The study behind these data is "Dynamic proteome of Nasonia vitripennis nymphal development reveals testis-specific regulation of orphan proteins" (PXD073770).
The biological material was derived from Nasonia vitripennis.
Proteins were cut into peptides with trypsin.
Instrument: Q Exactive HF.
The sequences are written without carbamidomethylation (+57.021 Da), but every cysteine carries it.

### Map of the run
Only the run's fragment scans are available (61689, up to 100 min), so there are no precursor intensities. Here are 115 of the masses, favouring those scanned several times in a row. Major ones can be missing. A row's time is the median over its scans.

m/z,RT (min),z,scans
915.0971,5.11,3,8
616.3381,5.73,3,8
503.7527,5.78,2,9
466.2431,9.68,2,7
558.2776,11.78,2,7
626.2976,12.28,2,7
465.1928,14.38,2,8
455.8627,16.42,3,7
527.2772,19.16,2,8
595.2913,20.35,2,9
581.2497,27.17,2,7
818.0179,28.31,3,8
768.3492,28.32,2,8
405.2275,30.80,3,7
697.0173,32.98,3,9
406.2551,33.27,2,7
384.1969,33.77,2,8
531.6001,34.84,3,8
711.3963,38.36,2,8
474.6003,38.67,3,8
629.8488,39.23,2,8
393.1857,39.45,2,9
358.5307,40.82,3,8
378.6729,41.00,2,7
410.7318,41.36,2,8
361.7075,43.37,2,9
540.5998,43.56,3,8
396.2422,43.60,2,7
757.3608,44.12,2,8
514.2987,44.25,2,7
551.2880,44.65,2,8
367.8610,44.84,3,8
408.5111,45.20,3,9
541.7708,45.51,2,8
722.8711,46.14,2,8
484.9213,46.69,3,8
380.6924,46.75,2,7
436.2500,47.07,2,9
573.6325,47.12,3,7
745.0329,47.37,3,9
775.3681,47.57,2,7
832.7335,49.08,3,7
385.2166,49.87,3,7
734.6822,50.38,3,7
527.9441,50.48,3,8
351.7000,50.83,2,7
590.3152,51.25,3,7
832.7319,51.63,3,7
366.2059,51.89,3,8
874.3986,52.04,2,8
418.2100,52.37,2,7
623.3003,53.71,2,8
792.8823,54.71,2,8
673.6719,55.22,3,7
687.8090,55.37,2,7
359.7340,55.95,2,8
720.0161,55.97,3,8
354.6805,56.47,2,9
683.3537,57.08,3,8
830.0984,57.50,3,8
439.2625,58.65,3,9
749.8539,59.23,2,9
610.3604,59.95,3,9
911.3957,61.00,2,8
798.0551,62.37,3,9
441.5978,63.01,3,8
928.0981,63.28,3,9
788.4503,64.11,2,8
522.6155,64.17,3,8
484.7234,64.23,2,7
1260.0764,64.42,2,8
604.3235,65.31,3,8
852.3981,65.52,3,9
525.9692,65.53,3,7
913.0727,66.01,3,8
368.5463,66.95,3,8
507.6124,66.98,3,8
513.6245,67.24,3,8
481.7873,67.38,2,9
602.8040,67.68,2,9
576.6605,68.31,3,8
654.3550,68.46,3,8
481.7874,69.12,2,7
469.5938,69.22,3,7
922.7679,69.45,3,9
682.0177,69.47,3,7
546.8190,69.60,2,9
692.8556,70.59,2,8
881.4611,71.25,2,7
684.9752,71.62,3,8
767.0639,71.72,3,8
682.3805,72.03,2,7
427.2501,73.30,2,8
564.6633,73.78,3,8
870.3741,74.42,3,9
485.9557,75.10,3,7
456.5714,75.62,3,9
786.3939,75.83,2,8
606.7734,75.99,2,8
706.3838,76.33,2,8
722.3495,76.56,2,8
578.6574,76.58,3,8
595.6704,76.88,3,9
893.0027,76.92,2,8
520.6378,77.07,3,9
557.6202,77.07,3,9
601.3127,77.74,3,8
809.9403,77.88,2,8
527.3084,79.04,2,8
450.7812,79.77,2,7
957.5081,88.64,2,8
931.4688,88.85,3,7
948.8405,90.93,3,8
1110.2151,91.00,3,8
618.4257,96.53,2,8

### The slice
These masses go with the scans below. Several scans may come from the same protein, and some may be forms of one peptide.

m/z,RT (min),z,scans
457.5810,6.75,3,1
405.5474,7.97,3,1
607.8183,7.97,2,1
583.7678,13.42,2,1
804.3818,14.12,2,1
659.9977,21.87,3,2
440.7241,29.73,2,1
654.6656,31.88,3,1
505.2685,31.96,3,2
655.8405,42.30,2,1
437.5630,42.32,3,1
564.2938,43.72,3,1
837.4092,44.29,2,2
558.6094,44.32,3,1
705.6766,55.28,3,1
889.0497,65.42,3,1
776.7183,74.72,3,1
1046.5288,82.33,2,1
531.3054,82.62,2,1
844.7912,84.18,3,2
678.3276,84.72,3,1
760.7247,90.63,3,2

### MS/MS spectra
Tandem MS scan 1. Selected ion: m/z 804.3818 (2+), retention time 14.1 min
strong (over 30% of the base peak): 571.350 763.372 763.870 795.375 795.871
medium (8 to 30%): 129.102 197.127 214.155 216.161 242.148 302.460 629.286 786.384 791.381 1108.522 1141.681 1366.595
Best hit: QLEEEQAM[Oxidation]KETQK
Assignment confidence: 0.90
Protein: glutamate synthase (NADH) (A0A7M7QRP9)
Fragment ions:
129.102 → y1-H2O
214.155 → a2
242.148 → b2
629.286 → b5
763.372 → y6-NH3
795.375 → precursor-H2O^2
795.871 → precursor-NH3^2
1108.522 → y9
1366.595 → y11

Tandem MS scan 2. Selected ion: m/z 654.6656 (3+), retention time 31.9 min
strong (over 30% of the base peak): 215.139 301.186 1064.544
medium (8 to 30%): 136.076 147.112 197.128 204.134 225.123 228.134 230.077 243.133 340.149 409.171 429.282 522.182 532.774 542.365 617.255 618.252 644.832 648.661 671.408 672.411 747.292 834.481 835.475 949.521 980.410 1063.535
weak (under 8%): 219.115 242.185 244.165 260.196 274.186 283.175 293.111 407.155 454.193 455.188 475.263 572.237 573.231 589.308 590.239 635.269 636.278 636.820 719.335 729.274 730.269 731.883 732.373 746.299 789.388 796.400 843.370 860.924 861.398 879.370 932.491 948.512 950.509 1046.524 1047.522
Best hit: QLEEEQAMKETQKEIK
Assignment confidence: 0.90
Protein: glutamate synthase (NADH) (A0A7M7QRP9)
Fragment ions:
147.112 → y1
225.123 → b2-NH3
242.185 → y2-H2O
260.196 → y2
648.661 → precursor-H2O^3
731.883 → y12^2
796.400 → y13^2
860.924 → y14^2
Apparently also in the isolation window: ELDNYEIKPGK, 2+, precursor 653.34. Ions: y2 204.134, b2 243.133, y3 301.186, y4 429.282, y5 542.365, b5 635.269, y6 671.408, y8 948.512, y9 1063.535

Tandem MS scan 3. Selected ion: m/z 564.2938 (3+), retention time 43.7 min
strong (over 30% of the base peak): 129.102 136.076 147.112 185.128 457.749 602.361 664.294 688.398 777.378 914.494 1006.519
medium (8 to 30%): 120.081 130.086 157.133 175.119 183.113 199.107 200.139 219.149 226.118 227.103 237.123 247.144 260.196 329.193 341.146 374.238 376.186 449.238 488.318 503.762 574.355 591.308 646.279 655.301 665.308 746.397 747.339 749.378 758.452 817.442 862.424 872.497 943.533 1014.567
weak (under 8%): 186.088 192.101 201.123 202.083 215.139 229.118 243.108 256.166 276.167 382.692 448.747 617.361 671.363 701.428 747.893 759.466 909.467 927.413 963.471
Best hit: KYGEEGLPENSINIK
Assignment confidence: 0.99
Protein: glutamate synthase (NADH) (A0A7M7QRP9)
Fragment ions:
129.102 → y1-H2O
130.086 → y1-NH3
136.076 → immonium Y
147.112 → y1
260.196 → y2
341.146 → internal-PEN
374.238 → y3
448.747 → y8-H2O^2
449.238 → y8-NH3^2
457.749 → y8^2
574.355 → y5
646.279 → b6-H2O
655.301 → internal-PENSIN
664.294 → b6
688.398 → y6
749.378 → a7
777.378 → b7
817.442 → y7
914.494 → y8

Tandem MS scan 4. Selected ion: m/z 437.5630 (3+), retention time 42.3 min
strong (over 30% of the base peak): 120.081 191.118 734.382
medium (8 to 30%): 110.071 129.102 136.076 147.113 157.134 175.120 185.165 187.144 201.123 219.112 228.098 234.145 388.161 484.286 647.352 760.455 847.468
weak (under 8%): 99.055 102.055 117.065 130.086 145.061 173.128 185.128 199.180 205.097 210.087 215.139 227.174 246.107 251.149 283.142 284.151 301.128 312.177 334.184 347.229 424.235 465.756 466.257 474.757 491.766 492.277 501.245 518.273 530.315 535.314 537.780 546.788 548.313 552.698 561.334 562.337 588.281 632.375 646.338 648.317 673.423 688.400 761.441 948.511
Best hit: AFGSTLSYHISK
Assignment confidence: 0.99
Protein: glutamate synthase (NADH) (A0A7M7QRP9)
Fragment ions:
110.071 → immonium H
117.065 → internal-GS-CO
120.081 → immonium F
129.102 → y1-H2O
130.086 → y1-NH3
136.076 → immonium Y
145.061 → internal-GS
147.113 → y1
173.128 → internal-LS-CO
187.144 → internal-TL-CO
191.118 → a2
201.123 → internal-LS
205.097 → internal-FG
215.139 → internal-TL
219.112 → b2
228.098 → internal-GST-H2O
234.145 → y2
246.107 → internal-GST
251.149 → internal-HI
301.128 → internal-YH
347.229 → y3
388.161 → internal-SYH
424.235 → y7^2
465.756 → y8-H2O^2
466.257 → y8-H2O^2 iso1
474.757 → y8^2
484.286 → y4
501.245 → internal-LSYH
518.273 → y9^2
537.780 → y10-H2O^2
546.788 → y10^2
647.352 → y5
734.382 → y6
847.468 → y7
948.511 → y8

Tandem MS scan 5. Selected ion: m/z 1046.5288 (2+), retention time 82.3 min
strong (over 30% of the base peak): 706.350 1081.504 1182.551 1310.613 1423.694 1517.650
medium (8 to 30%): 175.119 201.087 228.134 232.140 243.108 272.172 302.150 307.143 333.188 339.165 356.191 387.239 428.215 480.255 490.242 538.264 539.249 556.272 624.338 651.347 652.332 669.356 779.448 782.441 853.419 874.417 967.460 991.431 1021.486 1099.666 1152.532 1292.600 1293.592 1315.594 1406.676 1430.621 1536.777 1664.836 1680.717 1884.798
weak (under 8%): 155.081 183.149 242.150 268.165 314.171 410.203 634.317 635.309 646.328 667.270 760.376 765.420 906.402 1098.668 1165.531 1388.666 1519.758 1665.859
Best hit: EALNQLLQTNNFPEFTGR
Assignment confidence: 0.99
Protein: glutamate synthase (NADH) (A0A7M7QRP9)
Fragment ions:
175.119 → y1
201.087 → b2
228.134 → internal-LN
232.140 → y2
242.150 → internal-QL
243.108 → internal-NQ
314.171 → b3
333.188 → y3
356.191 → internal-LNQ
410.203 → b4-H2O
428.215 → b4
480.255 → y4
538.264 → b5-H2O
539.249 → b5-NH3
556.272 → b5
651.347 → b6-H2O
652.332 → b6-NH3
669.356 → b6
706.350 → y6
760.376 → y13-NH3^2
765.420 → b7-NH3
782.441 → b7
853.419 → y7
967.460 → y8
1081.504 → y9
1165.531 → y10-NH3
1182.551 → y10
1292.600 → y11-H2O
1293.592 → y11-NH3
1310.613 → y11
1406.676 → y12-NH3
1423.694 → y12
1519.758 → y13-NH3
1536.777 → y13
1664.836 → y14

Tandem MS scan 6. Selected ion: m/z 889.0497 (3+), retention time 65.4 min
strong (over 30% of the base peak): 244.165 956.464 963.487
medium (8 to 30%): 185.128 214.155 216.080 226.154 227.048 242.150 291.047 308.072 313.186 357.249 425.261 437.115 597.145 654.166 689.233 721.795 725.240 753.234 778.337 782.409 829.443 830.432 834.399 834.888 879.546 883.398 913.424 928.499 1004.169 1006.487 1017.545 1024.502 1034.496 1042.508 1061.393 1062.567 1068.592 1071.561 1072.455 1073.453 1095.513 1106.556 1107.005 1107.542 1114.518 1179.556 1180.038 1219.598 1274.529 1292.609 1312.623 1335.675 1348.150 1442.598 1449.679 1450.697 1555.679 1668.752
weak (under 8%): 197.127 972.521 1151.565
Best hit: CM[Oxidation]ECGVPFCQSSHGCPLGNIIPK selected as M+1
Assignment confidence: 0.90
Protein: glutamate synthase (NADH) (A0A7M7QRP9)
Fragment ions:
226.154 → y2-H2O
244.165 → y2
308.072 → b2
357.249 → y3
437.115 → b3
597.145 → b4
654.166 → b5
689.233 → b6-CH4SO
725.240 → a6
753.234 → b6
834.399 → y15^2
956.464 → y17^2
1034.496 → y19^2
1068.592 → y10
1114.518 → y20^2

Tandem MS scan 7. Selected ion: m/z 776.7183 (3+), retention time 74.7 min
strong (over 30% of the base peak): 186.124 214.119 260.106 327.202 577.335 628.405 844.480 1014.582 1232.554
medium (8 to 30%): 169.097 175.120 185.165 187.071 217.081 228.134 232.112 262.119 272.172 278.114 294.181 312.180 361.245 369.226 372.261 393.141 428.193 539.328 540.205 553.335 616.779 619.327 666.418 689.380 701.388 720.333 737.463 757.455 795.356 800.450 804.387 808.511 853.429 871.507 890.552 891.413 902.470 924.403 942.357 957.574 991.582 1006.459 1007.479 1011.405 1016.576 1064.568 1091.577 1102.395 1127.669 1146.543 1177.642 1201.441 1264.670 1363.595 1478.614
Best hit: VCPAPCEGACVLGISEPAVTIK
Assignment confidence: 0.99
Protein: glutamate synthase (NADH) (A0A7M7QRP9)
Fragment ions:
232.112 → a2
260.106 → b2
361.245 → y3
428.193 → b4
628.405 → y6
757.455 → y7
844.480 → y8
957.574 → y9
1014.582 → y10
1102.395 → b10
1127.669 → y11
Apparently also in the isolation window: VNIVFNYDMPEDSDTYLHR, 3+, precursor 776.69. Ions: y1 175.120, b2 214.119, y2 312.180, b3 327.202, y8 1006.459, y10 1232.554, y11 1363.595, y12 1478.614

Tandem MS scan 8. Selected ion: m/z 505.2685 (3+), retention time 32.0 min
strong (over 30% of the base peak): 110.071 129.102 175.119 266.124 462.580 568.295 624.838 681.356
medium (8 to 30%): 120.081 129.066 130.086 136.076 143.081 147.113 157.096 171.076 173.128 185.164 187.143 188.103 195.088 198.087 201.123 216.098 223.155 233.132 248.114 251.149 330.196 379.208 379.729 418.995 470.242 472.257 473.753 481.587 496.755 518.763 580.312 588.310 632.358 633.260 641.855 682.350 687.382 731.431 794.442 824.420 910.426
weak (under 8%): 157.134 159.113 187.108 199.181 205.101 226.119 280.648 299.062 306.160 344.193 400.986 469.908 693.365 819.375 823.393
Best hit: AGHLVTVFERNDR
Assignment confidence: 0.99
Protein: glutamate synthase (NADH) (A0A7M7QRP9)
Fragment ions:
110.071 → immonium H
120.081 → immonium F
129.066 → b2
175.119 → y1
248.114 → b3-H2O
266.124 → b3
280.648 → y4^2
379.208 → b4
462.580 → y11^3
481.587 → y12^3
518.763 → y8^2
568.295 → y9^2
624.838 → y10^2
693.365 → y11^2
819.375 → y6-NH3

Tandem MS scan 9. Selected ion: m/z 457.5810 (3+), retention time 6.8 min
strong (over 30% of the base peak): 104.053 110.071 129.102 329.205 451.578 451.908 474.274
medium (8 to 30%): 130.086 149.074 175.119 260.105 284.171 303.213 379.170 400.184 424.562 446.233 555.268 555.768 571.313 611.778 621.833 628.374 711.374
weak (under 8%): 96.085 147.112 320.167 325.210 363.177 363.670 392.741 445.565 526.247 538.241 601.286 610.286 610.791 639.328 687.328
Best hit: QTGHYRPVEKR
Assignment confidence: 0.99
Protein: glutamate synthase (NADH) (A0A7M7QRP9)
Fragment ions:
110.071 → immonium H
175.119 → y1
303.213 → y2
363.177 → b6-H2O^2
363.670 → b6-NH3^2
392.741 → y6^2
451.578 → precursor-H2O^3
451.908 → precursor-NH3^3
474.274 → y7^2
526.247 → b9-NH3^2
571.313 → y9^2
621.833 → y10^2
628.374 → y5

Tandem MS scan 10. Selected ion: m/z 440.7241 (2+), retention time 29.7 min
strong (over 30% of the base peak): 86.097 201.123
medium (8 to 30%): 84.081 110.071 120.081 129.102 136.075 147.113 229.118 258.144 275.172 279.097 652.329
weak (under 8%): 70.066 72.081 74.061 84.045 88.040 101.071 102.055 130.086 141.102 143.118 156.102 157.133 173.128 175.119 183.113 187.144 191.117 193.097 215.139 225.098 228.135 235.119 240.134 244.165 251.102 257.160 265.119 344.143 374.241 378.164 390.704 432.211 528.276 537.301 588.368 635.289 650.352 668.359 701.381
Best hit: DIDYVQK
Assignment confidence: 0.99
Protein: glutamate synthase (NADH) (A0A7M7QRP9)
Fragment ions:
72.081 → immonium V
84.045 → immonium Q-NH3
84.081 → immonium K-NH3
86.097 → immonium L/I
88.040 → a1
101.071 → immonium Q
129.102 → y1-H2O
130.086 → y1-NH3
136.075 → immonium Y
147.113 → y1
201.123 → a2
228.135 → internal-VQ
229.118 → b2
251.102 → internal-DY-CO
257.160 → y2-H2O
258.144 → y2-NH3
275.172 → y2
279.097 → internal-DY
344.143 → b3
374.241 → y3
378.164 → internal-DYV
432.211 → precursor-NH3^2
537.301 → y4
652.329 → y5

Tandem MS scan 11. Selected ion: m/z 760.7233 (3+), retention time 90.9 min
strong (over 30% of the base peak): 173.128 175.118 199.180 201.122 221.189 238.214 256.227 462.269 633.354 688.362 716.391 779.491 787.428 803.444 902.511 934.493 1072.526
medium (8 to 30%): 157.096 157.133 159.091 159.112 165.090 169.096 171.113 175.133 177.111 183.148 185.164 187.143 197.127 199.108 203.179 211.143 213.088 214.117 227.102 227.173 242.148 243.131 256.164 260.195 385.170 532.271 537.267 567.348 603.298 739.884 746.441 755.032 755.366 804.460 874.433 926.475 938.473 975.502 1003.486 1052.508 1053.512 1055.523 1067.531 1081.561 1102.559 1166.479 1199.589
Best hit: FAGSPEHVINFFFALAEEVR
Assignment confidence: 0.90
Protein: glutamate synthase (NADH) (A0A7M7QRP9)
Fragment ions:
175.118 → y1
532.271 → y4
603.298 → y5
716.391 → y6
755.032 → precursor-NH3^3
755.366 → precursor-NH3^3 iso1
787.428 → y7
934.493 → y8
938.473 → b9
1052.508 → b10
1053.512 → b19^2
1081.561 → y9
1199.589 → b11

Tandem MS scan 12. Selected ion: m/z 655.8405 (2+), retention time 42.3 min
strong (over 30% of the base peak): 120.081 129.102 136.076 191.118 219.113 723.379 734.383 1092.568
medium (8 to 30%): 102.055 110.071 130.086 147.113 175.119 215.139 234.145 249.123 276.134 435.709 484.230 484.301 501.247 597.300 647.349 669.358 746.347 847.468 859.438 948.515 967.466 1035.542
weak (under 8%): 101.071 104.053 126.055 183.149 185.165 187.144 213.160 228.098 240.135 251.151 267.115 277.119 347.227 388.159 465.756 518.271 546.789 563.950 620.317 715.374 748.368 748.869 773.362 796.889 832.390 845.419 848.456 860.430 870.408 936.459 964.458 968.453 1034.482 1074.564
The same neutral mass as scan 4, in a different charge state and at about the same time. Shared peaks include scan 4's y2, y3, y5, y6, y7, y8, y9^2 and y10^2.
Best hit: AFGSTLSYHISK
Assignment confidence: 0.99
Protein: glutamate synthase (NADH) (A0A7M7QRP9)
Fragment ions:
110.071 → immonium H
120.081 → immonium F
129.102 → y1-H2O
130.086 → y1-NH3
136.076 → immonium Y
147.113 → y1
187.144 → internal-TL-CO
191.118 → a2
215.139 → internal-TL
219.113 → b2
234.145 → y2
251.151 → internal-HI
276.134 → b3
347.227 → y3
388.159 → internal-SYH
465.756 → y8-H2O^2
501.247 → internal-LSYH
518.271 → y9^2
546.789 → y10^2
620.317 → y11^2
647.349 → y5
734.383 → y6
847.468 → y7
936.459 → a9
948.515 → y8
964.458 → b9
1035.542 → y9
1074.564 → y10-H2O
1092.568 → y10

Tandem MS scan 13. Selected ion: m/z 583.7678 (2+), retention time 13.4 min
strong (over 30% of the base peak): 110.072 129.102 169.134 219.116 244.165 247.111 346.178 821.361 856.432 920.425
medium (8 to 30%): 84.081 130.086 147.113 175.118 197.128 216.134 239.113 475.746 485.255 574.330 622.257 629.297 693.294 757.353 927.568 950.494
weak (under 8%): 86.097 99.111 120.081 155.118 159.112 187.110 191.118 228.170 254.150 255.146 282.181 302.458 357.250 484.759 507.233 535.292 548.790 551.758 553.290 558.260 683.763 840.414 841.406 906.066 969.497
Best hit: M[Oxidation]VVQADGQM[Oxidation]R
Assignment confidence: 0.99
Protein: glutamate synthase (NADH) (A0A7M7QRP9)
Fragment ions:
175.118 → y1
219.116 → a2
247.111 → b2
282.181 → b3-CH4SO
346.178 → b3
507.233 → y4
558.260 → y5-CH4SO
622.257 → y5
629.297 → y6-CH4SO
693.294 → y6
757.353 → y7-CH4SO
821.361 → y7
920.425 → y8

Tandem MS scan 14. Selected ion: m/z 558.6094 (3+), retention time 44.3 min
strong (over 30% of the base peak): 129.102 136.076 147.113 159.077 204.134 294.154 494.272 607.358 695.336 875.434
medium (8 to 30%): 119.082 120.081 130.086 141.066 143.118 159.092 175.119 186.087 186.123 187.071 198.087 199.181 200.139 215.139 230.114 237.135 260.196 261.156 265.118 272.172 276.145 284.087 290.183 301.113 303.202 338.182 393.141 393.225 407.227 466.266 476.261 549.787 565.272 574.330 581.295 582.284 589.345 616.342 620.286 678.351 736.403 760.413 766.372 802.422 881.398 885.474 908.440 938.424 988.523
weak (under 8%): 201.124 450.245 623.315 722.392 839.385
Best hit: GVHVTLEGDANDYVGK
Assignment confidence: 0.99
Protein: glutamate synthase (NADH) (A0A7M7QRP9)
Fragment ions:
129.102 → a2
130.086 → y1-NH3
136.076 → immonium Y
147.113 → y1
159.077 → internal-EG-CO
186.087 → internal-AN
186.123 → y2-H2O
187.071 → internal-EG
201.124 → internal-VT
204.134 → y2
215.139 → internal-TL
237.135 → internal-VH
276.145 → b3-H2O
294.154 → b3
301.113 → internal-DAN
303.202 → y3
338.182 → internal-HVT
393.141 → internal-NDY
393.225 → b4
466.266 → y4
476.261 → b5-H2O
494.272 → b5
581.295 → y5
589.345 → b6-H2O
607.358 → b6
695.336 → y6
736.403 → b7
766.372 → y7
881.398 → y8
908.440 → b9
938.424 → y9
Apparently also in the isolation window: KLDWLQGTR, 2+, precursor 558.81. Ions: y1 175.119, y5 574.330, y6 760.413, y7 875.434, y8 988.523

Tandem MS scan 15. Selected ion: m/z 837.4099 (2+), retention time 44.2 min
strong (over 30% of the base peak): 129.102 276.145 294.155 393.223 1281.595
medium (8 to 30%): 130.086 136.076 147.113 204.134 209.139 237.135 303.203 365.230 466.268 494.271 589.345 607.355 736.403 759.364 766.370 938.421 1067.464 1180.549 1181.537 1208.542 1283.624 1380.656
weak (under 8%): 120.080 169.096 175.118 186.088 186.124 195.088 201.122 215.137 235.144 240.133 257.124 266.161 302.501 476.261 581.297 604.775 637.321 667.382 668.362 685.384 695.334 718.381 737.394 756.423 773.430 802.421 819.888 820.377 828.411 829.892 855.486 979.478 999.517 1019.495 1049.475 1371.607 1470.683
The same neutral mass as scan 14, at another charge and at about the same time. Shared peaks include that scan's y1, y2, y3, y4, y5, y6, y7 and y9.
Best hit: GVHVTLEGDANDYVGK
Assignment confidence: 0.99
Protein: glutamate synthase (NADH) (A0A7M7QRP9)
Fragment ions:
129.102 → a2
130.086 → y1-NH3
136.076 → immonium Y
147.113 → y1
186.088 → internal-AN
186.124 → y2-H2O
201.122 → internal-VT
204.134 → y2
209.139 → internal-VH-CO
215.137 → internal-TL
237.135 → internal-VH
266.161 → a3
276.145 → b3-H2O
294.155 → b3
303.203 → y3
365.230 → a4
393.223 → b4
466.268 → y4
476.261 → b5-H2O
494.271 → b5
581.297 → y5
589.345 → b6-H2O
604.775 → b12^2
607.355 → b6
695.334 → y6
718.381 → b7-H2O
736.403 → b7
759.364 → y14^2
766.370 → y7
828.411 → precursor-H2O^2
938.421 → y9
979.478 → b10
1067.464 → y10
1180.549 → y11
1208.542 → b12
1281.595 → y12
1371.607 → b13
1380.656 → y13
1470.683 → b14

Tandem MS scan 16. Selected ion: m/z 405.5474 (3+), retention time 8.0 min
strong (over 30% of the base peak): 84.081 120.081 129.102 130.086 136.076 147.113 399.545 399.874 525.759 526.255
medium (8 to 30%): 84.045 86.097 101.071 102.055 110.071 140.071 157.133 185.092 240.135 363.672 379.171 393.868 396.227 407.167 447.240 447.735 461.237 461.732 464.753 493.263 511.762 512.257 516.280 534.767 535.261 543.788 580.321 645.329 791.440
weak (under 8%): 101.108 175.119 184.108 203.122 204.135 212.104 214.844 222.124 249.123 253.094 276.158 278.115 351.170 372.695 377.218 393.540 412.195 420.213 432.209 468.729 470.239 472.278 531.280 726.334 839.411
Compared with scan 9, this peptide measures about 156.10 Da lighter. Shifted by that mass, divided by the ion's charge: scan 9's y2 to 147.113 (y1 here), y5 to 472.278 (y4 here), y7^2 to 396.227 (y6^2 here), y9^2 to 493.263 (y8^2 here), y10^2 to 543.788 (y9^2 here).
Best hit: QTGHYRPVEK
Assignment confidence: 0.99
Protein: glutamate synthase (NADH) (A0A7M7QRP9)
Fragment ions:
84.045 → immonium E-H2O
84.081 → immonium K-NH3
101.071 → a1
101.108 → immonium K
102.055 → immonium E
110.071 → immonium H
129.102 → y1-H2O
130.086 → y1-NH3
136.076 → immonium Y
147.113 → y1
212.104 → b2-H2O
276.158 → y2
363.672 → b6-NH3^2
396.227 → y6^2
399.545 → precursor-H2O^3
399.874 → precursor-NH3^3
407.167 → b4-NH3
412.195 → b7-NH3^2
461.237 → b8-H2O^2
461.732 → b8-NH3^2
464.753 → y7^2
470.239 → b8^2
472.278 → y4
493.263 → y8^2
525.759 → b9-H2O^2
526.255 → b9-NH3^2
534.767 → b9^2
543.788 → y9^2
726.334 → b6-NH3
791.440 → y6

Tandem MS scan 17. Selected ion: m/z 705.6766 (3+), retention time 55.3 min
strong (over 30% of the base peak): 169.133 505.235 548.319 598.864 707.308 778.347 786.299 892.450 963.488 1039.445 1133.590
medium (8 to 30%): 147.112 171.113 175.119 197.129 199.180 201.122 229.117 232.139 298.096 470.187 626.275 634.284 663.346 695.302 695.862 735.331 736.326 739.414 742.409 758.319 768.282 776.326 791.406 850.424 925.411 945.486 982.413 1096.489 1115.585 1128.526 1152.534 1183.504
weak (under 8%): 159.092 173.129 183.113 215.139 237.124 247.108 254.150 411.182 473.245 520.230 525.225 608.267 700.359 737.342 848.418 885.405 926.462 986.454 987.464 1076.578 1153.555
Best hit: CHLNTCPVGIATQDPYLR
Assignment confidence: 0.99
Protein: glutamate synthase (NADH) (A0A7M7QRP9)
Fragment ions:
169.133 → internal-PV-CO
171.113 → internal-GI
175.119 → y1
197.129 → internal-PV
254.150 → internal-PVG
298.096 → b2
411.182 → b3
473.245 → y8-H2O^2
520.230 → b9^2
525.225 → b4
548.319 → y4
608.267 → b5-H2O
626.275 → b5
663.346 → y5
768.282 → b6-H2O
786.299 → b6
791.406 → y6
892.450 → y7
945.486 → y8-H2O
963.488 → y8
982.413 → b8
1039.445 → b9
1076.578 → y9
1115.585 → y10-H2O
1133.590 → y10
1152.534 → b10

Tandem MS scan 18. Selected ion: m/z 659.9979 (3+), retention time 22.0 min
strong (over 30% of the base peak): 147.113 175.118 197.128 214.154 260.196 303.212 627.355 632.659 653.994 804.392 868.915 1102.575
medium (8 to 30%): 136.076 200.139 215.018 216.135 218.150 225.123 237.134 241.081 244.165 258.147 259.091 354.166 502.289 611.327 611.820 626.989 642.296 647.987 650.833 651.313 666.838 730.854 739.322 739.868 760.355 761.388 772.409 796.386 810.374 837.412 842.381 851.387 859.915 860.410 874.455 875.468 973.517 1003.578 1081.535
Compared with scan 2, the neutral mass is about 16.00 Da heavier. The peaks in common include that scan's y1 and y2. Moved by the same mass, divided by the ion's charge: scan 2's y12^2 to 739.868, y13^2 to 804.392, y14^2 to 868.915.
Best hit: QLEEEQAM[Oxidation]KETQKEIK
Assignment confidence: 0.99
Protein: glutamate synthase (NADH) (A0A7M7QRP9)
Fragment ions:
147.113 → y1
214.154 → a2
225.123 → b2-NH3
241.081 → internal-EE-H2O
259.091 → internal-EE
260.196 → y2
354.166 → b3-NH3
502.289 → y8^2
611.327 → y10^2
653.994 → precursor-H2O^3
666.838 → y11-NH3^2
739.322 → b6-H2O
739.868 → y12^2
804.392 → y13^2
810.374 → b7-H2O
851.387 → b14-NH3^2
859.915 → b14^2
860.410 → y14-NH3^2
868.915 → y14^2
875.468 → y7
1003.578 → y8

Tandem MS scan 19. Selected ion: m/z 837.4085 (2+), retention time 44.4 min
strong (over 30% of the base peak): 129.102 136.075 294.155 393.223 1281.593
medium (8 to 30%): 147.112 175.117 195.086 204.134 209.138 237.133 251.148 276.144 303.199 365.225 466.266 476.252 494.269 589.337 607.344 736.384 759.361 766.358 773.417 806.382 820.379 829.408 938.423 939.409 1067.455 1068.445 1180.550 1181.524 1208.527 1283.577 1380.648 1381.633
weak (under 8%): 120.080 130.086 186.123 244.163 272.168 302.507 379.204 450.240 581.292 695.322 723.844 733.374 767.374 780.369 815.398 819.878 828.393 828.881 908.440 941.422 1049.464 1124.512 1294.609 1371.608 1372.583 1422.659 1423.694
Same precursor as scan 15 and at about the same time. Recurring here: that scan's y6, y7, y9, y10, y11, y12, y13 and y14^2.
Best hit: GVHVTLEGDANDYVGK
Assignment confidence: 0.99
Protein: glutamate synthase (NADH) (A0A7M7QRP9)
Fragment ions:
129.102 → a2
130.086 → y1-NH3
136.075 → immonium Y
147.112 → y1
186.123 → y2-H2O
204.134 → y2
209.138 → internal-VH-CO
237.133 → internal-VH
276.144 → b3-H2O
294.155 → b3
303.199 → y3
393.223 → b4
466.266 → y4
476.252 → b5-H2O
494.269 → b5
581.292 → y5
589.337 → b6-H2O
607.344 → b6
695.322 → y6
759.361 → y14^2
766.358 → y7
828.393 → precursor-H2O^2
828.881 → precursor-NH3^2
908.440 → b9
938.423 → y9
1049.464 → y10-H2O
1067.455 → y10
1180.550 → y11
1281.593 → y12
1371.608 → b13
1380.648 → y13

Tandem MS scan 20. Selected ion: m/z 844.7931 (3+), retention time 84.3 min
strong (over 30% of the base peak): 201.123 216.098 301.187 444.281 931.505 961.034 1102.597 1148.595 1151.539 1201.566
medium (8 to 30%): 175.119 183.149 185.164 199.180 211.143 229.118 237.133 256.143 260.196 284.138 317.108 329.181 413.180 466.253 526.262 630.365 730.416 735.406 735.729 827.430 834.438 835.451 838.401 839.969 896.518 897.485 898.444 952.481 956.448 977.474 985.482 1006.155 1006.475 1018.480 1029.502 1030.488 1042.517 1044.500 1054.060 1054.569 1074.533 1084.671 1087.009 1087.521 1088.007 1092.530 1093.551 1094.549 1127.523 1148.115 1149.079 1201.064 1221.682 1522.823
Best hit: SAGLPWELGVAETHQILTLNNLR
Assignment confidence: 0.90
Protein: glutamate synthase (NADH) (A0A7M7QRP9)
Fragment ions:
175.119 → y1
216.098 → b3
301.187 → a4
329.181 → b4
413.180 → internal-PWE
526.262 → internal-LPWE
730.416 → y6
839.969 → y15^2
896.518 → y16^2
952.481 → b18^2
961.034 → y17^2
1054.060 → y18^2
1054.569 → y18^2 iso1
1102.597 → y19^2
1522.823 → y13

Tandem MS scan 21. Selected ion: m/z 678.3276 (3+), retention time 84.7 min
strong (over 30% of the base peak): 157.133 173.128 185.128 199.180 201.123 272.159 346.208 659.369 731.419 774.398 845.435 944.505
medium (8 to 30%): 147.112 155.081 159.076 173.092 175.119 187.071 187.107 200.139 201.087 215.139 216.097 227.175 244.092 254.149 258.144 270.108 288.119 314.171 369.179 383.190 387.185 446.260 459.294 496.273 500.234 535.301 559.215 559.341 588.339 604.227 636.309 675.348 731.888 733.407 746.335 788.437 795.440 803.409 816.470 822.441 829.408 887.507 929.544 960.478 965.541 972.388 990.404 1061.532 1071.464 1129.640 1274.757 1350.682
Best hit: ADTVMDIEDVVADAEIAQK
Assignment confidence: 0.99
Protein: glutamate synthase (NADH) (A0A7M7QRP9)
Fragment ions:
147.112 → y1
159.076 → a2
187.071 → b2
258.144 → y2-NH3
270.108 → b3-H2O
288.119 → b3
314.171 → internal-DVV
346.208 → y3
369.179 → b4-H2O
387.185 → b4
459.294 → y4
588.339 → y5
659.369 → y6
746.335 → b7
774.398 → y7
845.435 → y8
944.505 → y9
972.388 → b9-H2O
990.404 → b9
1071.464 → b10-H2O

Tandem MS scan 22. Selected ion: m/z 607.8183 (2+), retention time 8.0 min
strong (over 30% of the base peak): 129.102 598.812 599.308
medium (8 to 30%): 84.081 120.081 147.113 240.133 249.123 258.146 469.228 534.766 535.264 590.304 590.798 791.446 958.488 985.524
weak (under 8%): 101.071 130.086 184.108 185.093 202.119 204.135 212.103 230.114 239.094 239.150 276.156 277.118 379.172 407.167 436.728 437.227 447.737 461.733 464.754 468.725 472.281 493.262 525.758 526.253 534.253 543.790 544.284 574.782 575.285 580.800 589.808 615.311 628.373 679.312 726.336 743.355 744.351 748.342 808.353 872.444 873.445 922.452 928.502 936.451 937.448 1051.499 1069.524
Same neutral mass as scan 16, at another charge and at about the same time. Recurring here: scan 16's b9^2, y1, y2, y4, y6, y7^2, y8^2 and y9^2.
Best hit: QTGHYRPVEK
Assignment confidence: 0.99
Protein: glutamate synthase (NADH) (A0A7M7QRP9)
Fragment ions:
84.081 → immonium K-NH3
101.071 → a1
129.102 → y1-H2O
130.086 → y1-NH3
147.113 → y1
202.119 → a2
212.103 → b2-H2O
230.114 → b2
258.146 → y2-H2O
276.156 → y2
407.167 → b4-NH3
461.733 → b8-NH3^2
464.754 → y7^2
472.281 → y4
493.262 → y8^2
525.758 → b9-H2O^2
526.253 → b9-NH3^2
534.766 → b9^2
535.264 → b9^2 iso1
543.790 → y9^2
598.812 → precursor-H2O^2
599.308 → precursor-NH3^2
628.373 → y5
726.336 → b6-NH3
743.355 → b6
791.446 → y6
922.452 → b8-NH3
928.502 → y7
985.524 → y8
1051.499 → b9-NH3
Apparently also in the isolation window: FEKEAQEM[Oxidation]GK, 2+, precursor 606.78. Ions: y2 204.135, b2 277.118, b4 534.253, y6 679.312, y7 808.353, y8 936.451

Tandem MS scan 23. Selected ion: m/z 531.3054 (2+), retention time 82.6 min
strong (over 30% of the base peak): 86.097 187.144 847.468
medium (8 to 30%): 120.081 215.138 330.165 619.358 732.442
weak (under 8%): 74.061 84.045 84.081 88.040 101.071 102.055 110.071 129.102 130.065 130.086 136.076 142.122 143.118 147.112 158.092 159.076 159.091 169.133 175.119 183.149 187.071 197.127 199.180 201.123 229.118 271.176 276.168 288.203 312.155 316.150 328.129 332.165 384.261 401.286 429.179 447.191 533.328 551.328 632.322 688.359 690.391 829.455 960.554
Best hit: TLDLSMILR
Assignment confidence: 0.99
Protein: glutamate synthase (NADH) (A0A7M7QRP9)
Fragment ions:
74.061 → a1
86.097 → immonium L/I
88.040 → immonium D
158.092 → y1-NH3
175.119 → y1
187.144 → a2
197.127 → b2-H2O
201.123 → internal-LS
215.138 → b2
229.118 → internal-LD
271.176 → y2-NH3
288.203 → y2
312.155 → b3-H2O
316.150 → internal-DLS
330.165 → b3
332.165 → internal-LSM
384.261 → y3-NH3
401.286 → y3
447.191 → internal-DLSM
619.358 → y5
732.442 → y6
829.455 → y7-H2O
847.468 → y7
960.554 → y8

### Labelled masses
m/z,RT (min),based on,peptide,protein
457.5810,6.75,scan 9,QTGHYRPVEKR,glutamate synthase (NADH) (A0A7M7QRP9)
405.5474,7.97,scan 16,QTGHYRPVEK,glutamate synthase (NADH) (A0A7M7QRP9)
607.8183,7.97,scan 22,QTGHYRPVEK,glutamate synthase (NADH) (A0A7M7QRP9)
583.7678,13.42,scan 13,M[Oxidation]VVQADGQM[Oxidation]R,glutamate synthase (NADH) (A0A7M7QRP9)
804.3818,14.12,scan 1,QLEEEQAM[Oxidation]KETQK,glutamate synthase (NADH) (A0A7M7QRP9)
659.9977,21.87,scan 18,QLEEEQAM[Oxidation]KETQKEIK,glutamate synthase (NADH) (A0A7M7QRP9)
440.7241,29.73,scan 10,DIDYVQK,glutamate synthase (NADH) (A0A7M7QRP9)
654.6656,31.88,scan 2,QLEEEQAMKETQKEIK,glutamate synthase (NADH) (A0A7M7QRP9)
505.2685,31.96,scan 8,AGHLVTVFERNDR,glutamate synthase (NADH) (A0A7M7QRP9)
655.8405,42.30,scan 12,AFGSTLSYHISK,glutamate synthase (NADH) (A0A7M7QRP9)
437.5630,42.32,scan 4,AFGSTLSYHISK,glutamate synthase (NADH) (A0A7M7QRP9)
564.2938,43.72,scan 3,KYGEEGLPENSINIK,glutamate synthase (NADH) (A0A7M7QRP9)
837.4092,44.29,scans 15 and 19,GVHVTLEGDANDYVGK,glutamate synthase (NADH) (A0A7M7QRP9)
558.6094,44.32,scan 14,GVHVTLEGDANDYVGK,glutamate synthase (NADH) (A0A7M7QRP9)
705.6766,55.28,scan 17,CHLNTCPVGIATQDPYLR,glutamate synthase (NADH) (A0A7M7QRP9)
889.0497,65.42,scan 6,CM[Oxidation]ECGVPFCQSSHGCPLGNIIPK selected as M+1,glutamate synthase (NADH) (A0A7M7QRP9)
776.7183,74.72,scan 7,VCPAPCEGACVLGISEPAVTIK,glutamate synthase (NADH) (A0A7M7QRP9)
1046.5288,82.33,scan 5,EALNQLLQTNNFPEFTGR,glutamate synthase (NADH) (A0A7M7QRP9)
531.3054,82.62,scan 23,TLDLSMILR,glutamate synthase (NADH) (A0A7M7QRP9)
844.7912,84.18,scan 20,SAGLPWELGVAETHQILTLNNLR,glutamate synthase (NADH) (A0A7M7QRP9)
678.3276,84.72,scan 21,ADTVMDIEDVVADAEIAQK,glutamate synthase (NADH) (A0A7M7QRP9)
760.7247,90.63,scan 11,FAGSPEHVINFFFALAEEVR,glutamate synthase (NADH) (A0A7M7QRP9)

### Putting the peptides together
- Scans 1, 2, 3, 4, 5, 6, 7, 8, 9, 10, 11, 12, 13, 14, 15, 16, 17, 18, 19, 20, 21, 22 and 23: 18 peptides of glutamate synthase (NADH) (A0A7M7QRP9). These scans cover residues 1093-1115, 1118-1127, 1161-1178, 1181-1200, 1234-1242, 1299-1325, 1341-1356, 1478-1484, 1526-1541, 1555-1573, 1587-1597, 1621-1643, 1655-1694 and 1742-1754 of its 2075 residues.